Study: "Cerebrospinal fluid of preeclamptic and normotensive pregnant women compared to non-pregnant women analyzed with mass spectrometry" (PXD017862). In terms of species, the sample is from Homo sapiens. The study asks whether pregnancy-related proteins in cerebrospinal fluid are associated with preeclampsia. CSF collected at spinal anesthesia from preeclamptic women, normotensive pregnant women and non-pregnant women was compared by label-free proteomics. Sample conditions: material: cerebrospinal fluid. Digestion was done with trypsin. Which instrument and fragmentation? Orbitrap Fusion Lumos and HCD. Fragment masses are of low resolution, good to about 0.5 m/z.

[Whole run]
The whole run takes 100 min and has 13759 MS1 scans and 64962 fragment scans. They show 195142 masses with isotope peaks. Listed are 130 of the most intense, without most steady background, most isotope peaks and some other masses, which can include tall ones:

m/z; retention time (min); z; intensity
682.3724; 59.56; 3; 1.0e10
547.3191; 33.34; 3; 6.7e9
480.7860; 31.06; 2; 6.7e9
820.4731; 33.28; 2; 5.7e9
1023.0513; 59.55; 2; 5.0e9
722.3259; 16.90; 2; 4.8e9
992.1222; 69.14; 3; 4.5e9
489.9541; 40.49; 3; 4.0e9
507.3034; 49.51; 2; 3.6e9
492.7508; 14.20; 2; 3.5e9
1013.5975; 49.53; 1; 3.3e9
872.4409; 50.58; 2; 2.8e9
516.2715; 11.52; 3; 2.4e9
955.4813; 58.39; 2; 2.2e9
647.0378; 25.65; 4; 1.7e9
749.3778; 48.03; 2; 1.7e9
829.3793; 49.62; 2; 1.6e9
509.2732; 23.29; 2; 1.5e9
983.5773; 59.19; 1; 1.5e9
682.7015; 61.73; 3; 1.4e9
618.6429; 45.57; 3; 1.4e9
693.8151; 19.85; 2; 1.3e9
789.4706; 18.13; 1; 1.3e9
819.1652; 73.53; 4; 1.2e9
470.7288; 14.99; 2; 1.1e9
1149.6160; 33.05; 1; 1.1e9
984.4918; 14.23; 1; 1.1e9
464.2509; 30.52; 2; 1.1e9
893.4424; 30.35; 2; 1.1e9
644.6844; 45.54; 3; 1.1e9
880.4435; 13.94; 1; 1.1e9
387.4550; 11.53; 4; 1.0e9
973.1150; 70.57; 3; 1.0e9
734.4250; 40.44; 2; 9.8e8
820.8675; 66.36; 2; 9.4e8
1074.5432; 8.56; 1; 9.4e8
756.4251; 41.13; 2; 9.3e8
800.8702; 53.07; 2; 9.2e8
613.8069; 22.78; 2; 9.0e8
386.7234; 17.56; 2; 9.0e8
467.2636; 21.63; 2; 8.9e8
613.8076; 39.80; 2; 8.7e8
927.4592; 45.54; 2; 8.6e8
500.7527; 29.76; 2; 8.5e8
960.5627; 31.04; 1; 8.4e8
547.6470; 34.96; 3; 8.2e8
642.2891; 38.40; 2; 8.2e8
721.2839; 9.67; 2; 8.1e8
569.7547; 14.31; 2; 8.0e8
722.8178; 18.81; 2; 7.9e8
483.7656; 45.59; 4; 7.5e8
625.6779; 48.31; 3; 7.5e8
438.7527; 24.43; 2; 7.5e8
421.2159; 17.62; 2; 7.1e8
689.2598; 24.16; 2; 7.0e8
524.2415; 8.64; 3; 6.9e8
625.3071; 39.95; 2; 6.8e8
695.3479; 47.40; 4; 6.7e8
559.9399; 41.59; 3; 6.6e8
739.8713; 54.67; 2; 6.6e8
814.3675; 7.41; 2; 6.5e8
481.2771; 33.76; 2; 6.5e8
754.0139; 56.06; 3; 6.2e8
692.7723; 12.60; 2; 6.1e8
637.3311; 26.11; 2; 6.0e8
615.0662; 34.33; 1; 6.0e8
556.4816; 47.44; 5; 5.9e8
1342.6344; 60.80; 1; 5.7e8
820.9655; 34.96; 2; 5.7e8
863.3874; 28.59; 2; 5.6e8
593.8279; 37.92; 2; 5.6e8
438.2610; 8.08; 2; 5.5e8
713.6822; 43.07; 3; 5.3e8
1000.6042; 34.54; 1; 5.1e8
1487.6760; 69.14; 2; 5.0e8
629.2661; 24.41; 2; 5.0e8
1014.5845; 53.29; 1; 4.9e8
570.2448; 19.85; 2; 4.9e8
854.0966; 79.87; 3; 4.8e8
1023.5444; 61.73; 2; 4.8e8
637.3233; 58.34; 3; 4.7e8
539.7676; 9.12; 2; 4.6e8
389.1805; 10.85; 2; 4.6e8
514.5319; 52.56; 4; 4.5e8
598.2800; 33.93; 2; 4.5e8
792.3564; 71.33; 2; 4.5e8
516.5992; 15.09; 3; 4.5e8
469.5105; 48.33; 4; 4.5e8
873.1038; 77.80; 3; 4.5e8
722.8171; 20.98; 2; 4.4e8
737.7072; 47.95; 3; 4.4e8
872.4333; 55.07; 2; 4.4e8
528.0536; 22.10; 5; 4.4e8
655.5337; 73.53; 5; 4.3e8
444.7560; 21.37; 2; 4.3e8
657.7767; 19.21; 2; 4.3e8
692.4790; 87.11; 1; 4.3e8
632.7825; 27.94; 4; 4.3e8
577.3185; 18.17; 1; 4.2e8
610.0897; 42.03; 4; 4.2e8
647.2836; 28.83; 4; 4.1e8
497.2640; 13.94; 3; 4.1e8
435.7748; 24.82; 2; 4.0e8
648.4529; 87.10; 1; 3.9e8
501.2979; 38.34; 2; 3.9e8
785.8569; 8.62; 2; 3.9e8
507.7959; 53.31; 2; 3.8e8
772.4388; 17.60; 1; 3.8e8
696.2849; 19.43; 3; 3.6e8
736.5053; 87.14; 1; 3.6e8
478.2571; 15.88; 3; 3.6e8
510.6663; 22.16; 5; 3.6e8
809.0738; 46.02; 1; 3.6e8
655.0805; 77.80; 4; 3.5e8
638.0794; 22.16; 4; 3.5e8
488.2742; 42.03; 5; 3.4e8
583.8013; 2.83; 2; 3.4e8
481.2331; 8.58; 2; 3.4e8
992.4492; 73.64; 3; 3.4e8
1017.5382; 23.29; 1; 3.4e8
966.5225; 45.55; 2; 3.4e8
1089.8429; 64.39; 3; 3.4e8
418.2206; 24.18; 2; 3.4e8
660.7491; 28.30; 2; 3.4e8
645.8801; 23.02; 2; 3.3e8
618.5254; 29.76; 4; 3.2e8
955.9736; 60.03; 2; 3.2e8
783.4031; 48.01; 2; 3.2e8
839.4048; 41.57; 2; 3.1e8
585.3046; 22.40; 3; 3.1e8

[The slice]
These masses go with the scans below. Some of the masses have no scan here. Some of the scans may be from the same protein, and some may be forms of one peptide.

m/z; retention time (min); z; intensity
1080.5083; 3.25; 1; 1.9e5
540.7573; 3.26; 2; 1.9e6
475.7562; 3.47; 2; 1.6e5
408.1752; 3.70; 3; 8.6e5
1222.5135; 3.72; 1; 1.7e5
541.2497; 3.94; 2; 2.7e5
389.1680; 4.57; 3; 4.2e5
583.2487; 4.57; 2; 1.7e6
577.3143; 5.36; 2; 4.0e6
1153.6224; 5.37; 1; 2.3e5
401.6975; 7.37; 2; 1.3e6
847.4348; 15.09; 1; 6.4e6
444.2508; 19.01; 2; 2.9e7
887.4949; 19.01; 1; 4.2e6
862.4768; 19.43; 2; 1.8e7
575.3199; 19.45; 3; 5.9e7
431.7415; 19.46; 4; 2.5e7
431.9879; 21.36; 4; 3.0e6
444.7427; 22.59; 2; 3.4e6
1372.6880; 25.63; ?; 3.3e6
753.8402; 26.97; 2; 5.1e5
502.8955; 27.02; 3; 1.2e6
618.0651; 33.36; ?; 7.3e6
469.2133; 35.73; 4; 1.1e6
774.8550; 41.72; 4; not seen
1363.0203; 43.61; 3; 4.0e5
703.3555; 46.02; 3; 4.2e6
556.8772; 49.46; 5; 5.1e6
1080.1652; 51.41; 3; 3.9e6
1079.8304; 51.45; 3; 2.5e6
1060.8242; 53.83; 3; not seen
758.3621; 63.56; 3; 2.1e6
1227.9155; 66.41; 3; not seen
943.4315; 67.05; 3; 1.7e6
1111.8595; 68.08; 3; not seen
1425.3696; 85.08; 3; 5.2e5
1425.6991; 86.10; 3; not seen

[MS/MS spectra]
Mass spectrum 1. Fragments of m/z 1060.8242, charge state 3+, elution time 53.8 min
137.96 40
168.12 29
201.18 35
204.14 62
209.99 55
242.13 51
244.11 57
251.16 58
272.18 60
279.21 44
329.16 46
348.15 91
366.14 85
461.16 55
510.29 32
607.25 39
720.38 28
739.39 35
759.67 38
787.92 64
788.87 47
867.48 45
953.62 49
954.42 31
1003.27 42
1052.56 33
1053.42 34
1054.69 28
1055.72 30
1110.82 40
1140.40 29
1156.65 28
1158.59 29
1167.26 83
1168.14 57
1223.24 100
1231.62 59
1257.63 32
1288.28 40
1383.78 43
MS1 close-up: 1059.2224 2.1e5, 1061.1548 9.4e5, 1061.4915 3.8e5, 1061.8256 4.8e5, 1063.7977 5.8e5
Suggested sequence: DYSLQIQNVDVTDDGPYTCSVQTQHTPR
P(correct): 0.99
From: Neuronal growth regulator 1 (NEGR1, Q7Z3B1)
Marked peaks: 272.18 is y2, 510.29 is y4, 739.39 is y6, 867.48 is y7, 1053.42 is y9, 1156.65 is y10, 1257.63 is y11, 787.92 is y14++, 953.62 is y17++, 1003.27 is y18++, 1167.26 is y21++, 279.21 is b2, 366.14 is b3, 607.25 is b5, 720.38 is b6, 348.15 is b3-H2O, 1158.59 is b10-H2O, 251.16 is a2

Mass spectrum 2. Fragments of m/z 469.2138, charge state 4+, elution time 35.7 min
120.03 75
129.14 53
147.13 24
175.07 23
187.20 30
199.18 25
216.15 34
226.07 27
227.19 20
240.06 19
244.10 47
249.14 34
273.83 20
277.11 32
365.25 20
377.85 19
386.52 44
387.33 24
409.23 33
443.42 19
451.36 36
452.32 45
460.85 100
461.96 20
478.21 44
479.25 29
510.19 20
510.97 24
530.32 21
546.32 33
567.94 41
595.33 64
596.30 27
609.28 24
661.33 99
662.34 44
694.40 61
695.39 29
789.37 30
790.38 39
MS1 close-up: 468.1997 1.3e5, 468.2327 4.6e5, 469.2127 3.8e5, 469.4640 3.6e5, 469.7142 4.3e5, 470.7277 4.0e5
Suggested sequence: QQ[Deamidated]THMLDVMQDHFSR
P(correct): 0.20
Runners-up: Q[Deamidated]QTHMLDVMQDHFSR (confidence 0.10); QQTHMLDVMQ[Deamidated]DHFSR (confidence 0.10)
The fragments leave the site open.
From: Clusterin (CLU, P10909), if the peptide is right
Marked peaks for the first candidate: 175.07 is y1, 409.23 is y3, 546.32 is y4, 273.83 is y4++, 661.33 is y5, 789.37 is y6, 460.85 is y7++, 510.19 is y8++, 567.94 is y9++, 240.06 is b2-H2O, 609.28 is b5-H2O, 478.21 is b8++ or b4-H2O, 120.03 is immonium F, 662.34 is y5 13C

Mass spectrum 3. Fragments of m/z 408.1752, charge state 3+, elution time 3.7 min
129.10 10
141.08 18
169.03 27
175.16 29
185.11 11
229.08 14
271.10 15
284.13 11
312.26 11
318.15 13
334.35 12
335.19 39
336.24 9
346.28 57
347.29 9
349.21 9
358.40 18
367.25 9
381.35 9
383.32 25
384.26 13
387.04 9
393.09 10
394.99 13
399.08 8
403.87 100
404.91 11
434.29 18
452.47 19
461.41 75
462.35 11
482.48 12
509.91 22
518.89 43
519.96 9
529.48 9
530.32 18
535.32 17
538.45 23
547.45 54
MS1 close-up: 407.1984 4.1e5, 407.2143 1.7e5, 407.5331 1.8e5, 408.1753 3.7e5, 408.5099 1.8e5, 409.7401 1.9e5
Suggested sequence: EGDDDRTVC[Carbamidomethyl]R
P(correct): 0.99
From: Clusterin (CLU, P10909)
Marked peaks: 175.16 is y1, 335.19 is y2, 434.29 is y3, 535.32 is y4, 346.28 is y5++, 403.87 is y6++, 461.41 is y7++, 518.89 is y8++, 547.45 is y9++, 284.13 is b3-H2O

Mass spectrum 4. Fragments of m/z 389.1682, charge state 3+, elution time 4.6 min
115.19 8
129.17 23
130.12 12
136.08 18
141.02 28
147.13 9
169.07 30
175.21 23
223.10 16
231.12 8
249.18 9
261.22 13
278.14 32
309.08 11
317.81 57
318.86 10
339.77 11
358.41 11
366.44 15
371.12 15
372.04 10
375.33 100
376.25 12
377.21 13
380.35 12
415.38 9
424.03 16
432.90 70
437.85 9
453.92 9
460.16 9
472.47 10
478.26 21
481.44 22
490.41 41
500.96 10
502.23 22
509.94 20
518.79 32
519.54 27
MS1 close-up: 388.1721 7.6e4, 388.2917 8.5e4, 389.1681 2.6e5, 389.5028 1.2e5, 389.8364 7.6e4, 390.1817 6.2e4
Against scan 3, the neutral mass is about 57.02 Da lighter. Recurring here: scan 3's y1. Moved by the same mass, divided by the ion's charge: that scan's y2 to 278.14, y3 to 377.21, y4 to 478.26, y5++ to 317.81, y6++ to 375.33.
Suggested sequence: EGDDDRTVCR
P(correct): 0.99
From: Clusterin (CLU, P10909)
Marked peaks: 175.21 is y1, 278.14 is y2, 377.21 is y3, 478.26 is y4, 317.81 is y5++, 375.33 is y6++, 432.90 is y7++, 490.41 is y8++, 518.79 is y9++, 169.07 is b2-H2O

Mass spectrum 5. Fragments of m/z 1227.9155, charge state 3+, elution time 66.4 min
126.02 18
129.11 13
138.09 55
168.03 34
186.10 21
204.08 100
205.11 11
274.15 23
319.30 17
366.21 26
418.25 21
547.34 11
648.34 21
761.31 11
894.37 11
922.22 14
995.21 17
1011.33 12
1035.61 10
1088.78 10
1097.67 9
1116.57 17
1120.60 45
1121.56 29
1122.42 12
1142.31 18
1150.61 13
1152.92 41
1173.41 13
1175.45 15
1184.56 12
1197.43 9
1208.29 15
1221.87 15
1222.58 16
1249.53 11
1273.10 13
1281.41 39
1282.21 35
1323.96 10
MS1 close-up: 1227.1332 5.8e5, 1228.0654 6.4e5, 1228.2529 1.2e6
Suggested sequence: GTVC[Carbamidomethyl]FYGHLDVQPADRGDGWLTDPYVLTEVDGK picked at isotope +1
P(correct): 0.85
From: Beta-Ala-His dipeptidase (CNDP1, Q96KN2)
Marked peaks: 204.08 is y2, 319.30 is y3, 547.34 is y5, 648.34 is y6, 761.31 is y7, 1120.60 is y10, 1011.33 is y18++, 1152.92 is y21++, 1323.96 is y24++, 922.22 is b8, 1035.61 is b9, 1150.61 is b10, 1249.53 is b11, 995.21 is b18++, 1116.57 is b20++, 1173.41 is b21++, 1281.41 is b23++, 129.11 is y1-H2O, 186.10 is y2-H2O, 894.37 is a8, 418.25 is y4 or b4, 1088.78 is y29+++ or b29+++, 1221.87 is p-H2O+++, 1121.56 is y10 13C

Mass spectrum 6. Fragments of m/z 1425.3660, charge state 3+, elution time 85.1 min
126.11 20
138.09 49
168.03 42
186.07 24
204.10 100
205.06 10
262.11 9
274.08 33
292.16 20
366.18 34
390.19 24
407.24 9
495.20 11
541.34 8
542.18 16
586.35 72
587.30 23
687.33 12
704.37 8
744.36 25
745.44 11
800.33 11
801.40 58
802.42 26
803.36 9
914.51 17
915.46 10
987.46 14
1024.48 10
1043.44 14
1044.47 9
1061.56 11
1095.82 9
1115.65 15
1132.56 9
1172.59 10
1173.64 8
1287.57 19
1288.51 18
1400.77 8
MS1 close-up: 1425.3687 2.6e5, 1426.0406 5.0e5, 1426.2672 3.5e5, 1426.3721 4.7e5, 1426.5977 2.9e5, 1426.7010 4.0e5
Suggested sequence: QGQ[Deamidated]IIYNWQGAQSTQDEVAASAILTAQLDEELGGTPVQSR
P(correct): 0.80
From: Gelsolin (GSN, P06396), if the peptide is right
Marked peaks: 262.11 is y2, 390.19 is y3, 586.35 is y5, 687.33 is y6, 744.36 is y7, 801.40 is y8, 914.51 is y9, 1043.44 is y10, 1172.59 is y11, 1287.57 is y12, 1400.77 is y13, 186.07 is b2, 541.34 is b5, 704.37 is b6, 1132.56 is b9, 1024.48 is b18++, 1095.82 is b20++, 168.03 is b2-H2O, 800.33 is b7-H2O, 987.46 is b8-NH3, 587.30 is y5 13C, 745.44 is y7 13C, 802.42 is y8 13C, 915.46 is y9 13C, 1044.47 is y10 13C, 1173.64 is y11 13C, 1288.51 is y12 13C

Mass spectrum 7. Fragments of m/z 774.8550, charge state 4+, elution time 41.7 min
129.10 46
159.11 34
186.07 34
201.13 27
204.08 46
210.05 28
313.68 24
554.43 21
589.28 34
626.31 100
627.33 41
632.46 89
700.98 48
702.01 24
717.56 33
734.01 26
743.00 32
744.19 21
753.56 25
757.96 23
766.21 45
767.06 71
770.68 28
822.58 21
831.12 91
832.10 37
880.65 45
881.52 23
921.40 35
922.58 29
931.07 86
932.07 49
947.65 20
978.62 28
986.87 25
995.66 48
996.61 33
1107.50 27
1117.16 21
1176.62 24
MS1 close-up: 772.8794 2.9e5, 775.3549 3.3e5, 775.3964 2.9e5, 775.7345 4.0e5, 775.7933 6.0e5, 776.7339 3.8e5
Suggested sequence: KEFGDTGEGWETVEMHPAYTEEELRR
P(correct): 0.99
From: Nucleobindin-1 (NUCB1, Q02818)
Marked peaks: 831.12 is y6, 766.21 is y12++, 880.65 is y14++, 931.07 is y15++, 995.66 is y16++, 1117.16 is y18++, 921.40 is b9, 554.43 is y13+++ or b10++, 986.87 is y16-NH3++ or y16-H2O++, 159.11 is immonium W, 832.10 is y6 13C

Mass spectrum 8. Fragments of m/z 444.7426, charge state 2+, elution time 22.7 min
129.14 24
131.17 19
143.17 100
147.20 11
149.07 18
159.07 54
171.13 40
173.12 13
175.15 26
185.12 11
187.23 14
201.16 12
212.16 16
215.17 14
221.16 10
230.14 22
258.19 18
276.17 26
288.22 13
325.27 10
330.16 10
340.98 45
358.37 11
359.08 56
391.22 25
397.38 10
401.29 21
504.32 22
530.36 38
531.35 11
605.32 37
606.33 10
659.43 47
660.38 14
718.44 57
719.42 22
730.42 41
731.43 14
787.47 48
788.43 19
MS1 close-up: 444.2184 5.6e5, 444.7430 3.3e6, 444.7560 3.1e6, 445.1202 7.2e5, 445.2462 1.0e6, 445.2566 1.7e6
Suggested sequence: TGAQ[Deamidated]ELLR
P(correct): 0.85
From: Gelsolin (GSN, P06396)
Marked peaks: 175.15 is y1, 288.22 is y2, 401.29 is y3, 530.36 is y4, 659.43 is y5, 330.16 is y5++, 730.42 is y6, 787.47 is y7, 159.07 is b2, 230.14 is b3, 359.08 is b4, 212.16 is b3-H2O, 131.17 is a2, 531.35 is y4 13C, 660.38 is y5 13C, 731.43 is y6 13C, 788.43 is y7 13C

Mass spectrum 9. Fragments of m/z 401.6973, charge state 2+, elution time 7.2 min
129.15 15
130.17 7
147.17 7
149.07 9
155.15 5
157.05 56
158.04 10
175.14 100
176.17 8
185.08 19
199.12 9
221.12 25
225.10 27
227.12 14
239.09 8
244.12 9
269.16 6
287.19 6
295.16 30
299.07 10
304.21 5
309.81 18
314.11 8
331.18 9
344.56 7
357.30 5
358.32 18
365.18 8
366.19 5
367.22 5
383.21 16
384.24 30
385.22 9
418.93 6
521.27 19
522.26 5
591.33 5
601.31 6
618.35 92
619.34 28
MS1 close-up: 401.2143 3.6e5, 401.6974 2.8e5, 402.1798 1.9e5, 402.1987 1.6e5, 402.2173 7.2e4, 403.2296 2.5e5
Suggested sequence: SPPGVCSR
P(correct): 0.99
From: Alpha-2-antiplasmin (SERPINF2, P08697)
Marked peaks: 175.14 is y1, 365.18 is y3, 521.27 is y5, 618.35 is y6, 309.81 is y6++, 358.32 is y7++, 185.08 is b2, 244.12 is y2-H2O, 601.31 is y6-NH3, 157.05 is a2, 522.26 is y5 13C, 619.34 is y6 13C

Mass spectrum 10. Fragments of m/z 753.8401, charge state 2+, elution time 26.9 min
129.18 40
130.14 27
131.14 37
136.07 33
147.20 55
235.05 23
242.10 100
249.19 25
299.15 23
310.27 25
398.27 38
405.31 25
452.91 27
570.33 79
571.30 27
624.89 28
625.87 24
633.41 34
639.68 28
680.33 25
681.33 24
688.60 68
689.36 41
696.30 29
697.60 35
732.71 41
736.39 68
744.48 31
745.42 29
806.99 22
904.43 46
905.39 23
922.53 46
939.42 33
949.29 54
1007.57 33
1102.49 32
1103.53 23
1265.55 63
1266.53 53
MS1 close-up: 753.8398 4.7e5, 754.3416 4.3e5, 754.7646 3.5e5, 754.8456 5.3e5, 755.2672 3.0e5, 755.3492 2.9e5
Suggested sequence: IQYYCHEPYYK
P(correct): 0.99
From: Complement C1r subcomponent (C1R, P00736)
Marked peaks: 147.20 is y1, 310.27 is y2, 570.33 is y4, 939.42 is y7, 1102.49 is y8, 1265.55 is y9, 633.41 is y9++, 697.60 is y10++, 242.10 is b2, 405.31 is b3, 129.18 is y1-H2O, 136.07 is immonium Y, 571.30 is y4 13C, 1103.53 is y8 13C, 1266.53 is y9 13C

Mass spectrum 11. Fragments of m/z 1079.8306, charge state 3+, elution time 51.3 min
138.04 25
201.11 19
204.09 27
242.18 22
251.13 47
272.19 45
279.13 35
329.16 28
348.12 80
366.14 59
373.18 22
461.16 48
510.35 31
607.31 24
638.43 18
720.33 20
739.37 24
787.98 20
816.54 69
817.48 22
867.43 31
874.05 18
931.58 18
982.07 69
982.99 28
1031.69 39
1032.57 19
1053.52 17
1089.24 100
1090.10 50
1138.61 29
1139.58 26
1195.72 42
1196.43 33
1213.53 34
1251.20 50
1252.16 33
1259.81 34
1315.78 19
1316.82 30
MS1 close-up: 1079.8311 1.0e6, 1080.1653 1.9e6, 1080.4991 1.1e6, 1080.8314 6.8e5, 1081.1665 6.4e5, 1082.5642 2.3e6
Relative to scan 1, this peptide measures about 57.02 Da heavier. The peaks in common include scan 1's b3, b5, b6, y2, y4, y6, y7 and y9. Shifted by that mass, divided by the ion's charge: scan 1's y10 to 1213.53, y14++ to 816.54, y17++ to 982.07, y18++ to 1031.69, y21++ to 1195.72.
Suggested sequence: DYSLQIQNVDVTDDGPYTC[Carbamidomethyl]SVQTQHTPR
P(correct): 0.99
From: Neuronal growth regulator 1 (NEGR1, Q7Z3B1)
Marked peaks: 272.19 is y2, 373.18 is y3, 510.35 is y4, 638.43 is y5, 739.37 is y6, 867.43 is y7, 1053.52 is y9, 1213.53 is y10, 787.98 is y13++, 816.54 is y14++, 874.05 is y15++, 931.58 is y16++, 982.07 is y17++, 1031.69 is y18++, 1089.24 is y19++, 1138.61 is y20++, 1195.72 is y21++, 1259.81 is y22++, 279.13 is b2, 366.14 is b3, 607.31 is b5, 720.33 is b6, 348.12 is b3-H2O, 251.13 is a2

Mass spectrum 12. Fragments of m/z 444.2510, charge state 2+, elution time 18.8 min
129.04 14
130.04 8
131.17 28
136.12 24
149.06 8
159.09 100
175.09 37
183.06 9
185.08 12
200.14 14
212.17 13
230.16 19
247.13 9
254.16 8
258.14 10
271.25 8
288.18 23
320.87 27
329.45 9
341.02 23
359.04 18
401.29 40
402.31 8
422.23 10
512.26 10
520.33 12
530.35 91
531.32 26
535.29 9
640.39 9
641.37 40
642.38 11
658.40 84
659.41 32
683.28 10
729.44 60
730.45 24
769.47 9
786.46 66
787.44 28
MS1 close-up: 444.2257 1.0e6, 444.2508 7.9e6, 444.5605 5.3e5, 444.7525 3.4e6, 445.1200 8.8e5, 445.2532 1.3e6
Compared with scan 8, the neutral mass is about 0.98 Da lighter. Shared peaks include that scan's b2, b3, y1, y2, y3 and y4.
Suggested sequence: TGAQELLR
P(correct): 0.99
From: Gelsolin (GSN, P06396)
Marked peaks: 175.09 is y1, 288.18 is y2, 401.29 is y3, 530.35 is y4, 658.40 is y5, 729.44 is y6, 786.46 is y7, 159.09 is b2, 230.16 is b3, 271.25 is y2-NH3, 640.39 is y5-H2O, 641.37 is y5-NH3, 769.47 is y7-NH3, 212.17 is b3-H2O, 131.17 is a2, 402.31 is y3 13C, 531.32 is y4 13C, 642.38 is y5-NH3 13C, 659.41 is y5 13C, 730.45 is y6 13C, 787.44 is y7 13C

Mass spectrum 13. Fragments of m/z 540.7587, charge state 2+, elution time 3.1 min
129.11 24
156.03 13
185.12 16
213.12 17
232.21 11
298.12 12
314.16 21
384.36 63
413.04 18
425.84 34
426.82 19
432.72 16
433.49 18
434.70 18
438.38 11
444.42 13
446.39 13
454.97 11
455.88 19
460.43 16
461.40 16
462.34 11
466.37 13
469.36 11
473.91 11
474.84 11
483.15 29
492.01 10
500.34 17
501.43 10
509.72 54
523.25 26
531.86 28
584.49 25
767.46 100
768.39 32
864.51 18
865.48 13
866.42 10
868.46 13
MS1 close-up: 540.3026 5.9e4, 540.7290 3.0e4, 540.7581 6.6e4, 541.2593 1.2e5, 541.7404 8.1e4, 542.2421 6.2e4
Suggested sequence: DPTPEQTHR
P(correct): 0.90
From: Alpha-2-antiplasmin (SERPINF2, P08697)
Marked peaks: 413.04 is y3, 767.46 is y6, 384.36 is y6++, 868.46 is y7, 213.12 is b2, 314.16 is b3, 425.84 is y7-H2O++, 185.12 is a2, 531.86 is p-H2O++, 768.39 is y6 13C

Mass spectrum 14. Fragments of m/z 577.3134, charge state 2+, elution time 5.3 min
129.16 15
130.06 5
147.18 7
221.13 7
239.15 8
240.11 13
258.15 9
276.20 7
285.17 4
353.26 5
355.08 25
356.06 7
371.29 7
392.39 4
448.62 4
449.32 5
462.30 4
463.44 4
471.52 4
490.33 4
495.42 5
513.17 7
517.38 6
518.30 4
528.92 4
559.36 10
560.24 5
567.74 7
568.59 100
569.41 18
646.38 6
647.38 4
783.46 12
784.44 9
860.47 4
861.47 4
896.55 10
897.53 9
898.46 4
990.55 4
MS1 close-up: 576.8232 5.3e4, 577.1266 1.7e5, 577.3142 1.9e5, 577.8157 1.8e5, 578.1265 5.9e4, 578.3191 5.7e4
Suggested sequence: QKLHELQ[Deamidated]EK
P(correct): 0.90
From: Apolipoprotein A-I (APOA1, P02647)
Marked peaks: 147.18 is y1, 276.20 is y2, 449.32 is y7++, 129.16 is y1-H2O, 258.15 is y2-H2O, 239.15 is b2-H2O, 240.11 is b2-NH3, 353.26 is b3-NH3, 490.33 is b4-NH3, 860.47 is b7-H2O, 990.55 is b8-NH3, 568.59 is p-H2O++

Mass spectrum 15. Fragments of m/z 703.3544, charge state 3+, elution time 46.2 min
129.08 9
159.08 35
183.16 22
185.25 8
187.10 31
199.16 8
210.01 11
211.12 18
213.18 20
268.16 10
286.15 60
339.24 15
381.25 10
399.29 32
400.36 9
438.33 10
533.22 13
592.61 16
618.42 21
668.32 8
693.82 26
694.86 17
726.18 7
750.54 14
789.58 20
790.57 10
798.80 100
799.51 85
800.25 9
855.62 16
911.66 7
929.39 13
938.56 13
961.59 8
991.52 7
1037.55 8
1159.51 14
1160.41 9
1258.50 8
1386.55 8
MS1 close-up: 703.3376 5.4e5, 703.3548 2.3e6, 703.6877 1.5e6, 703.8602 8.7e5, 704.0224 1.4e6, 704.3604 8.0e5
Suggested sequence: SVVLIPLGAVDDGEHSQ[Deamidated]NEK
P(correct): 0.50
Runners-up: SVVLIPLGAVDDGEHSQN[Deamidated]EK (confidence 0.30)
The fragments leave the site open.
From: Beta-Ala-His dipeptidase (CNDP1, Q96KN2)
Marked peaks for the first candidate: 929.39 is y8, 1159.51 is y10, 1258.50 is y11, 1386.55 is y13, 693.82 is y13++, 750.54 is y14++, 798.80 is y15++, 855.62 is y16++, 961.59 is y18++, 187.10 is b2, 286.15 is b3, 399.29 is b4, 129.08 is y1-H2O, 726.18 is y6-NH3, 668.32 is y19-H2O+++, 268.16 is b3-H2O, 381.25 is b4-H2O, 159.08 is a2, 533.22 is y15+++ or b11++, 400.36 is b4 13C, 1160.41 is y10 13C

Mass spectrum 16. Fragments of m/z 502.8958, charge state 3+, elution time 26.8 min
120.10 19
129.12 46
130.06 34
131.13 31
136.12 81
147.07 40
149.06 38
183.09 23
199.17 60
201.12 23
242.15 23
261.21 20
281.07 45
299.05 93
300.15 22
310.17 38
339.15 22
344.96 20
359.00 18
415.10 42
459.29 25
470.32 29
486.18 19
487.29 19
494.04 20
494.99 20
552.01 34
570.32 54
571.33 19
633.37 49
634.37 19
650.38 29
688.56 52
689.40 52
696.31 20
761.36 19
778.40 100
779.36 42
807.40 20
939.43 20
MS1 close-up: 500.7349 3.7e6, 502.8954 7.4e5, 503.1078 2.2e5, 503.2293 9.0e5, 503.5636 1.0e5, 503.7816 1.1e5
The same neutral mass as scan 10, at another charge and at about the same time. The peaks in common include that scan's b2, y1, y2, y4, y7 and y9++.
Suggested sequence: IQYYCHEPYYK
P(correct): 0.99
From: Complement C1r subcomponent (C1R, P00736)
Marked peaks: 147.07 is y1, 310.17 is y2, 570.32 is y4, 939.43 is y7, 470.32 is y7++, 552.01 is y8++, 633.37 is y9++, 242.15 is b2, 129.12 is y1-H2O, 136.12 is immonium Y, 571.33 is y4 13C

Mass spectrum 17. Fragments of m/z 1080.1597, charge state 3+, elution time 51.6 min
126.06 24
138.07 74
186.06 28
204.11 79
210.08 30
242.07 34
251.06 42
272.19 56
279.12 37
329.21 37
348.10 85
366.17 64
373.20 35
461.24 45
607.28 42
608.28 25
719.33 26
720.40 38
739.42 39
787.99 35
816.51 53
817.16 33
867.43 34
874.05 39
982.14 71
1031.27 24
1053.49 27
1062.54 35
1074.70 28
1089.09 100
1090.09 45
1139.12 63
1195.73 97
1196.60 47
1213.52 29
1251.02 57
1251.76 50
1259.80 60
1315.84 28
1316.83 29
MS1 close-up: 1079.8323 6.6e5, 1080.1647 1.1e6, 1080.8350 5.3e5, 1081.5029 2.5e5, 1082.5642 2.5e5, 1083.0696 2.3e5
Suggested sequence: DYSLQIQ[Deamidated]NVDVTDDGPYTC[Carbamidomethyl]SVQTQHTPR
P(correct): 0.40
Runners-up: DYSLQIQN[Deamidated]VDVTDDGPYTC[Carbamidomethyl]SVQTQHTPR (confidence 0.25); DYSLQIQNVDVTDDGPYTC[Carbamidomethyl]SVQTQHTPR picked at isotope +1 (confidence 0.25); DYSLQ[Deamidated]IQNVDVTDDGPYTC[Carbamidomethyl]SVQTQHTPR (confidence 0.10)
From: Neuronal growth regulator 1 (NEGR1, Q7Z3B1)
Marked peaks for the first candidate: 272.19 is y2, 373.20 is y3, 739.42 is y6, 867.43 is y7, 1053.49 is y9, 1213.52 is y10, 787.99 is y13++, 816.51 is y14++, 874.05 is y15++, 982.14 is y17++, 1031.27 is y18++, 1089.09 is y19++, 1195.73 is y21++, 1316.83 is y23++, 279.12 is b2, 366.17 is b3, 607.28 is b5, 720.40 is b6, 1062.54 is b9, 1251.02 is b22++, 348.10 is b3-H2O, 461.24 is b4-H2O, 251.06 is a2

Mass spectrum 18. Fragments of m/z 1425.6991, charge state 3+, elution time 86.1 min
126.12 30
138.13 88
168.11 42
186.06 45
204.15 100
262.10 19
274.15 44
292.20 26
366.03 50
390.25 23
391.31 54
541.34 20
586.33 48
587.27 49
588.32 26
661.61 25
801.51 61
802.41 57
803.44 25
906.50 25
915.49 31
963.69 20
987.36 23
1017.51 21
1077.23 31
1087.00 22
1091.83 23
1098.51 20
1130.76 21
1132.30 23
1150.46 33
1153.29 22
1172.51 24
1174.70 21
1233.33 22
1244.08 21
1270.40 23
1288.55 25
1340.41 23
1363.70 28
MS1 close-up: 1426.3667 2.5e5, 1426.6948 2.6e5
Suggested sequence: QGQ[Deamidated]IIYNWQGAQSTQDEVAASAILTAQLDEELGGTPVQ[Deamidated]SR
P(correct): 0.30
Runners-up: QGQ[Deamidated]IIYNWQGAQSTQDEVAASAILTAQLDEELGGTPVQSR[Deamidated] (confidence 0.15); Q[Deamidated]GQIIYNWQGAQSTQDEVAASAILTAQLDEELGGTPVQSR[Deamidated] (confidence 0.10)
The fragments leave the site open.
From: Gelsolin (GSN, P06396), if the peptide is right
Marked peaks for the first candidate: 262.10 is y2, 391.31 is y3, 587.27 is y5, 802.41 is y8, 915.49 is y9, 1288.55 is y12, 186.06 is b2, 541.34 is b5, 1174.70 is b22++, 168.11 is b2-H2O, 987.36 is b8-NH3, 1172.51 is b10-NH3, 1087.00 is b20-H2O++ or b20-NH3++, 803.44 is y8 13C

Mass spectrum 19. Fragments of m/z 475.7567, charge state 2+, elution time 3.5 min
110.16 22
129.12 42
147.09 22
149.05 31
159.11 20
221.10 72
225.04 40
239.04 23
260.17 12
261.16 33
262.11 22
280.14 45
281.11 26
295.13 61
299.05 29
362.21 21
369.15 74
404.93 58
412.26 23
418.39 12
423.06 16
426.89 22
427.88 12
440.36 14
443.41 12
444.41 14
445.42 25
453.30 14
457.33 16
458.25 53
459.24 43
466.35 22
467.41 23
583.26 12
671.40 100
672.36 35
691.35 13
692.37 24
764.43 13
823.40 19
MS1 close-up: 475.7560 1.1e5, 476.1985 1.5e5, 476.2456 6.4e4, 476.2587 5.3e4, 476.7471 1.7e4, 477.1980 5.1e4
Suggested sequence: AAHPEGQLK
P(correct): 0.99
From: Nucleobindin-1 (NUCB1, Q02818)
Marked peaks: 147.09 is y1, 260.17 is y2, 445.42 is y4, 671.40 is y6, 404.93 is y7++, 440.36 is y8++, 280.14 is b3, 691.35 is b7, 129.12 is y1-H2O, 110.16 is immonium H, 672.36 is y6 13C

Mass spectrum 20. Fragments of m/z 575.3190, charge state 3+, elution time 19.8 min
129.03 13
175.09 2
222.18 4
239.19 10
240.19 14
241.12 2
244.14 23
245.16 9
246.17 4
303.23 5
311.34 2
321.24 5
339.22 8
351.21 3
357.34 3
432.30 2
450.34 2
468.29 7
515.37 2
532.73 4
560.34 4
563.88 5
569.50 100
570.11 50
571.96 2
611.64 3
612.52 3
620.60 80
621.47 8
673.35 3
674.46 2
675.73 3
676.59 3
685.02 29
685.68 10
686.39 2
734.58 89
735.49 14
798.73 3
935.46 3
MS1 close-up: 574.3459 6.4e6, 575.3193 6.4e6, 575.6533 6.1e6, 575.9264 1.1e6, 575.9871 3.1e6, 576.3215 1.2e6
Suggested sequence: QKVEPLRAELQEGAR
P(correct): 0.99
From: Apolipoprotein A-I (APOA1, P02647)
Marked peaks: 175.09 is y1, 303.23 is y3, 432.30 is y4, 560.34 is y5, 673.35 is y6, 515.37 is y9++, 571.96 is y10++, 620.60 is y11++, 685.02 is y12++, 734.58 is y13++, 798.73 is y14++, 129.03 is b2++, 239.19 is b2-H2O, 240.19 is b2-NH3, 468.29 is b4-NH3, 569.50 is p-H2O+++

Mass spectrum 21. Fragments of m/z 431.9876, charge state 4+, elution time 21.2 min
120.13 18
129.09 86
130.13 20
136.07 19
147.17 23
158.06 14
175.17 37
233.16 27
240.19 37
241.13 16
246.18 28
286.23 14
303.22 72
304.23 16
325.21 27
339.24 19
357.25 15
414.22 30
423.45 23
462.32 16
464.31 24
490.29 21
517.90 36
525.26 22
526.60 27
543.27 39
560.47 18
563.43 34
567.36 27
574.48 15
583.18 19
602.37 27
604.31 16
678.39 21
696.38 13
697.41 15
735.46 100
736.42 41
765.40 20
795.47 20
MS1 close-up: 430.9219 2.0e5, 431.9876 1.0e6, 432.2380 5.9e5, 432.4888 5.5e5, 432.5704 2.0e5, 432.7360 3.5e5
Compared with scan 20, the neutral mass is about 0.99 Da heavier. The peaks in common include scan 20's y1, y3 and y5.
Suggested sequence: Q[Deamidated]KVEPLRAELQEGAR
P(correct): 0.65
Runners-up: QKVEPLR[Deamidated]AELQEGAR (confidence 0.25)
The fragments leave the site open.
From: Apolipoprotein A-I (APOA1, P02647)
Marked peaks for the first candidate: 175.17 is y1, 246.18 is y2, 303.22 is y3, 560.47 is y5, 414.22 is y11+++, 490.29 is y13+++, 357.25 is b3, 696.38 is b6, 462.32 is b8++, 158.06 is y1-NH3, 286.23 is y3-NH3, 240.19 is b2-H2O, 339.24 is b3-H2O, 678.39 is b6-H2O, 574.48 is b10-H2O++, 517.90 is b14+++ or b9-H2O++, 583.18 is b5 or b10++

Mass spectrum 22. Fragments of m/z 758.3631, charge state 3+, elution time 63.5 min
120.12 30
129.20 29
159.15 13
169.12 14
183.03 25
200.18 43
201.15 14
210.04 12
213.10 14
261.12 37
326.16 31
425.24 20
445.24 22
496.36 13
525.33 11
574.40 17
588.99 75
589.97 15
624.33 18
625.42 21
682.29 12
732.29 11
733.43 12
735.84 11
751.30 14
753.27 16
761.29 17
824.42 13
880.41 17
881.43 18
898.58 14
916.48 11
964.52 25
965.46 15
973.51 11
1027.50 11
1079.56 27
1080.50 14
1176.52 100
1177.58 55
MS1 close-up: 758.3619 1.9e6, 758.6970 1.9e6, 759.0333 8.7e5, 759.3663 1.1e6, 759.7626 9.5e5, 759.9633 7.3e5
Suggested sequence: AQPVQ[Deamidated]VAEGSEPDGFWEALGGK
P(correct): 0.80
Runners-up: AQ[Deamidated]PVQVAEGSEPDGFWEALGGK (confidence 0.15)
The fragments leave the site open.
From: Gelsolin (GSN, P06396)
Marked peaks for the first candidate: 261.12 is y3, 445.24 is y5, 574.40 is y6, 964.52 is y9, 1079.56 is y10, 1176.52 is y11, 588.99 is y11++, 200.18 is b2, 525.33 is b5, 624.33 is b6, 824.42 is b8, 881.43 is b9, 129.20 is y1-H2O, 183.03 is b2-NH3, 120.12 is immonium F, 159.15 is immonium W, 965.46 is y9 13C, 1080.50 is y10 13C, 1177.58 is y11 13C

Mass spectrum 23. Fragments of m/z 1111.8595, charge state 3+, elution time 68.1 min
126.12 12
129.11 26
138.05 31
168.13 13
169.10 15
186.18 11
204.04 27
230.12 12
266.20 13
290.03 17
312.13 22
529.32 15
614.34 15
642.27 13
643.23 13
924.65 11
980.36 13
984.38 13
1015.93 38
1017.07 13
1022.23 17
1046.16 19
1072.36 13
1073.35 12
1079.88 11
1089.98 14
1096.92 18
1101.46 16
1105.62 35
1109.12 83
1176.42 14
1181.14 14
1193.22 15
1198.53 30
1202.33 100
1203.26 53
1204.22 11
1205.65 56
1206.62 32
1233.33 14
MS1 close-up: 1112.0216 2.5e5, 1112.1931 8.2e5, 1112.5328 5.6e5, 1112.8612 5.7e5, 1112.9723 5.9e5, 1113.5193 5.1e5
Suggested sequence: C[Carbamidomethyl]Q[Deamidated]PVDC[Carbamidomethyl]GIPESIENGKVEDPESTLFGSVIR
P(correct): 0.20
Runners-up: C[Carbamidomethyl]QPVDC[Carbamidomethyl]GIPESIEN[Deamidated]GKVEDPESTLFGSVIR (confidence 0.15)
The fragments leave the site open.
From: Complement C1s subcomponent (C1S, P09871), if the peptide is right
Marked peaks for the first candidate: 266.20 is y5++, 1205.65 is y11, 924.65 is y17++, 1202.33 is y22++, 1015.93 is y28+++, 290.03 is b2, 1193.22 is y22-H2O++, 1206.62 is y11 13C

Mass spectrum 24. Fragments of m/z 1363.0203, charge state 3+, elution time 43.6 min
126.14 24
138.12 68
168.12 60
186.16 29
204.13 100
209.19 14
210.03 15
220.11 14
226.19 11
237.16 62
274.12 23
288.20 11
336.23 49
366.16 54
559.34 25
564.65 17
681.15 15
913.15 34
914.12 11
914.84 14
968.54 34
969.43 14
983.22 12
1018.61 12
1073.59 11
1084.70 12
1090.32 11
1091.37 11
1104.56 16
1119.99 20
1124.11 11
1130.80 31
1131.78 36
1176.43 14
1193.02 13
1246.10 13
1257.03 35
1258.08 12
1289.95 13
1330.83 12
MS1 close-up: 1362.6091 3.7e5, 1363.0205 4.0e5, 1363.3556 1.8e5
Suggested sequence: VHVSEEGTEPEAMLQVLGPKPALPAGTEDTAKEDAANRK picked at isotope +1
P(correct): 0.50
From: Gelsolin (GSN, P06396), if the peptide is right
Marked peaks: 559.34 is y5, 237.16 is b2, 336.23 is b3, 968.54 is b9, 209.19 is a2 or y3++, 969.43 is b9 13C

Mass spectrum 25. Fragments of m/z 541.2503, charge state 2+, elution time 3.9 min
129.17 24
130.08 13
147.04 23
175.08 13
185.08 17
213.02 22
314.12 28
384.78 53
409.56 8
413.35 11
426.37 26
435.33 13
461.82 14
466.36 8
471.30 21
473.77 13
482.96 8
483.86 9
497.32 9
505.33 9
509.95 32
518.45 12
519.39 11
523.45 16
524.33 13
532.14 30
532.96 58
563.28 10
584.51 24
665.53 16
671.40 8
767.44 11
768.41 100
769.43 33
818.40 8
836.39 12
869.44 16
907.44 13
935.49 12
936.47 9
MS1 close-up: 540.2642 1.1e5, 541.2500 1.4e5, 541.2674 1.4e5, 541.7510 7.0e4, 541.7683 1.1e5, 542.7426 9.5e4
Against scan 13, the neutral mass is about 0.98 Da heavier. The peaks in common include scan 13's b2, b3, y3 and y6++.
Suggested sequence: DPTPEQ[Deamidated]THR
P(correct): 0.95
From: Alpha-2-antiplasmin (SERPINF2, P08697)
Marked peaks: 175.08 is y1, 413.35 is y3, 671.40 is y5, 768.41 is y6, 384.78 is y6++, 869.44 is y7, 435.33 is y7++, 483.86 is y8++, 213.02 is b2, 314.12 is b3, 907.44 is b8, 185.08 is a2, 532.14 is p-H2O++, 769.43 is y6 13C

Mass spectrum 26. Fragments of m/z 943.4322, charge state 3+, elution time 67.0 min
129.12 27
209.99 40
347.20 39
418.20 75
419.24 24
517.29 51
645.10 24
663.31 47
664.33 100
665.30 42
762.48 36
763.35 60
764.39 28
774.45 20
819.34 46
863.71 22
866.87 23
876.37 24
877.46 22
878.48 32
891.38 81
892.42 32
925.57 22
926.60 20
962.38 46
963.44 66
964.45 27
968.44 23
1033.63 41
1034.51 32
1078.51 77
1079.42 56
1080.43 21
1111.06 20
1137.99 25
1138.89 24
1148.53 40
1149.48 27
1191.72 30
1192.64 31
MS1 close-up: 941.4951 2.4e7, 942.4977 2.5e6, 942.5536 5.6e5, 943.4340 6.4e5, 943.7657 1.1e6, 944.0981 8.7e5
Suggested sequence: REDFDVEAADSAGNC[Carbamidomethyl]LDSLVFVAGDR
P(correct): 0.99
From: Complement C1s subcomponent (C1S, P09871)
Marked peaks: 347.20 is y3, 418.20 is y4, 517.29 is y5, 664.33 is y6, 763.35 is y7, 963.44 is y9, 1078.51 is y10, 1191.72 is y11, 663.31 is b5, 891.38 is b7, 962.38 is b8, 1148.53 is b10, 819.34 is b15++, 1033.63 is b19++, 866.87 is b16-H2O++, 129.12 is a1, 419.24 is y4 13C, 665.30 is y6 13C, 764.39 is y7 13C, 892.42 is b7 13C, 964.45 is y9 13C, 1079.42 is y10 13C, 1149.48 is b10 13C

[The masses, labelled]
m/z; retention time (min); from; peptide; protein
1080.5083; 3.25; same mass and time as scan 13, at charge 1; DPTPEQTHR; SERPINF2
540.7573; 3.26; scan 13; DPTPEQTHR; SERPINF2
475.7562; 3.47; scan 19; AAHPEGQLK; NUCB1
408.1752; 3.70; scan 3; EGDDDRTVC[Carbamidomethyl]R; CLU
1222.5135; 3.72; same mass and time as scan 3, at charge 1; EGDDDRTVC[Carbamidomethyl]R; CLU
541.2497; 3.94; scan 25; DPTPEQ[Deamidated]THR; SERPINF2
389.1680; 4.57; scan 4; EGDDDRTVCR; CLU
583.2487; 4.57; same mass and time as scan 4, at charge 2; EGDDDRTVCR; CLU
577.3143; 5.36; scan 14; QKLHELQ[Deamidated]EK; APOA1
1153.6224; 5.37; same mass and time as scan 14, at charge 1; QKLHELQ[Deamidated]EK; APOA1
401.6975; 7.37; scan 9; SPPGVCSR; SERPINF2
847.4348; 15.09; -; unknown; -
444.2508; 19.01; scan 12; TGAQELLR; GSN
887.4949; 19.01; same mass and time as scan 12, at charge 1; TGAQELLR; GSN
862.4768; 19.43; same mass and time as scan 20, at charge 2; QKVEPLRAELQEGAR; APOA1
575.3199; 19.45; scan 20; QKVEPLRAELQEGAR; APOA1
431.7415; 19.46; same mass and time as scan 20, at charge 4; QKVEPLRAELQEGAR; APOA1
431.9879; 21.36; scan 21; Q[Deamidated]KVEPLRAELQEGAR (site uncertain); APOA1
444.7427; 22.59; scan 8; TGAQ[Deamidated]ELLR; GSN
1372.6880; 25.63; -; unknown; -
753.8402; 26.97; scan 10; IQYYCHEPYYK; C1R
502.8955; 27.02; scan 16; IQYYCHEPYYK; C1R
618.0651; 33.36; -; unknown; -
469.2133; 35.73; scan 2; QQ[Deamidated]THMLDVMQDHFSR (only a guess); CLU, if the peptide is right
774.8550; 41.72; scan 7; KEFGDTGEGWETVEMHPAYTEEELRR; NUCB1
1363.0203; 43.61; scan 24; VHVSEEGTEPEAMLQVLGPKPALPAGTEDTAKEDAANRK picked at isotope +1 (only a guess); GSN, if the peptide is right
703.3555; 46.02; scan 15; SVVLIPLGAVDDGEHSQ[Deamidated]NEK (site uncertain); CNDP1
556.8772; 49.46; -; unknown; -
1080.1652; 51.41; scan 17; DYSLQIQ[Deamidated]NVDVTDDGPYTC[Carbamidomethyl]SVQTQHTPR (modification uncertain); NEGR1
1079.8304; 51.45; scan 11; DYSLQIQNVDVTDDGPYTC[Carbamidomethyl]SVQTQHTPR; NEGR1
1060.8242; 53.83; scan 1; DYSLQIQNVDVTDDGPYTCSVQTQHTPR; NEGR1
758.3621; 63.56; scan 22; AQPVQ[Deamidated]VAEGSEPDGFWEALGGK (site uncertain); GSN
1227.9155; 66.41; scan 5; GTVC[Carbamidomethyl]FYGHLDVQPADRGDGWLTDPYVLTEVDGK picked at isotope +1; CNDP1
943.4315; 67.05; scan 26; REDFDVEAADSAGNC[Carbamidomethyl]LDSLVFVAGDR; C1S
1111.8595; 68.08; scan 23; C[Carbamidomethyl]Q[Deamidated]PVDC[Carbamidomethyl]GIPESIENGKVEDPESTLFGSVIR (only a guess); C1S, if the peptide is right
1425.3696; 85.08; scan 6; QGQ[Deamidated]IIYNWQGAQSTQDEVAASAILTAQLDEELGGTPVQSR (uncertain); GSN, if the peptide is right
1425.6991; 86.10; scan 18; QGQ[Deamidated]IIYNWQGAQSTQDEVAASAILTAQLDEELGGTPVQ[Deamidated]SR (only a guess); GSN, if the peptide is right

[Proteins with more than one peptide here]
- Scans 5 and 15: 2 peptides of Beta-Ala-His dipeptidase (CNDP1, Q96KN2). These scans cover residues 125-157 and 464-483 of its 507 residues.
- Scans 7 and 19: 2 peptides of Nucleobindin-1 (NUCB1, Q02818). These scans cover residues 324-349 and 413-421 of its 461 residues.
- Scans 8, 12 and 22: 2 peptides of Gelsolin (GSN, P06396). These scans cover residues 616-623 and 627-648 of its 782 residues. Scans 6, 18 and 24 may belong here too.
- Scans 9, 13 and 25: 2 peptides of Alpha-2-antiplasmin (SERPINF2, P08697). These scans cover residues 65-81 of its 491 residues.
- Scans 14, 20 and 21: 2 peptides of Apolipoprotein A-I (APOA1, P02647). These scans cover residues 141-164 of its 267 residues.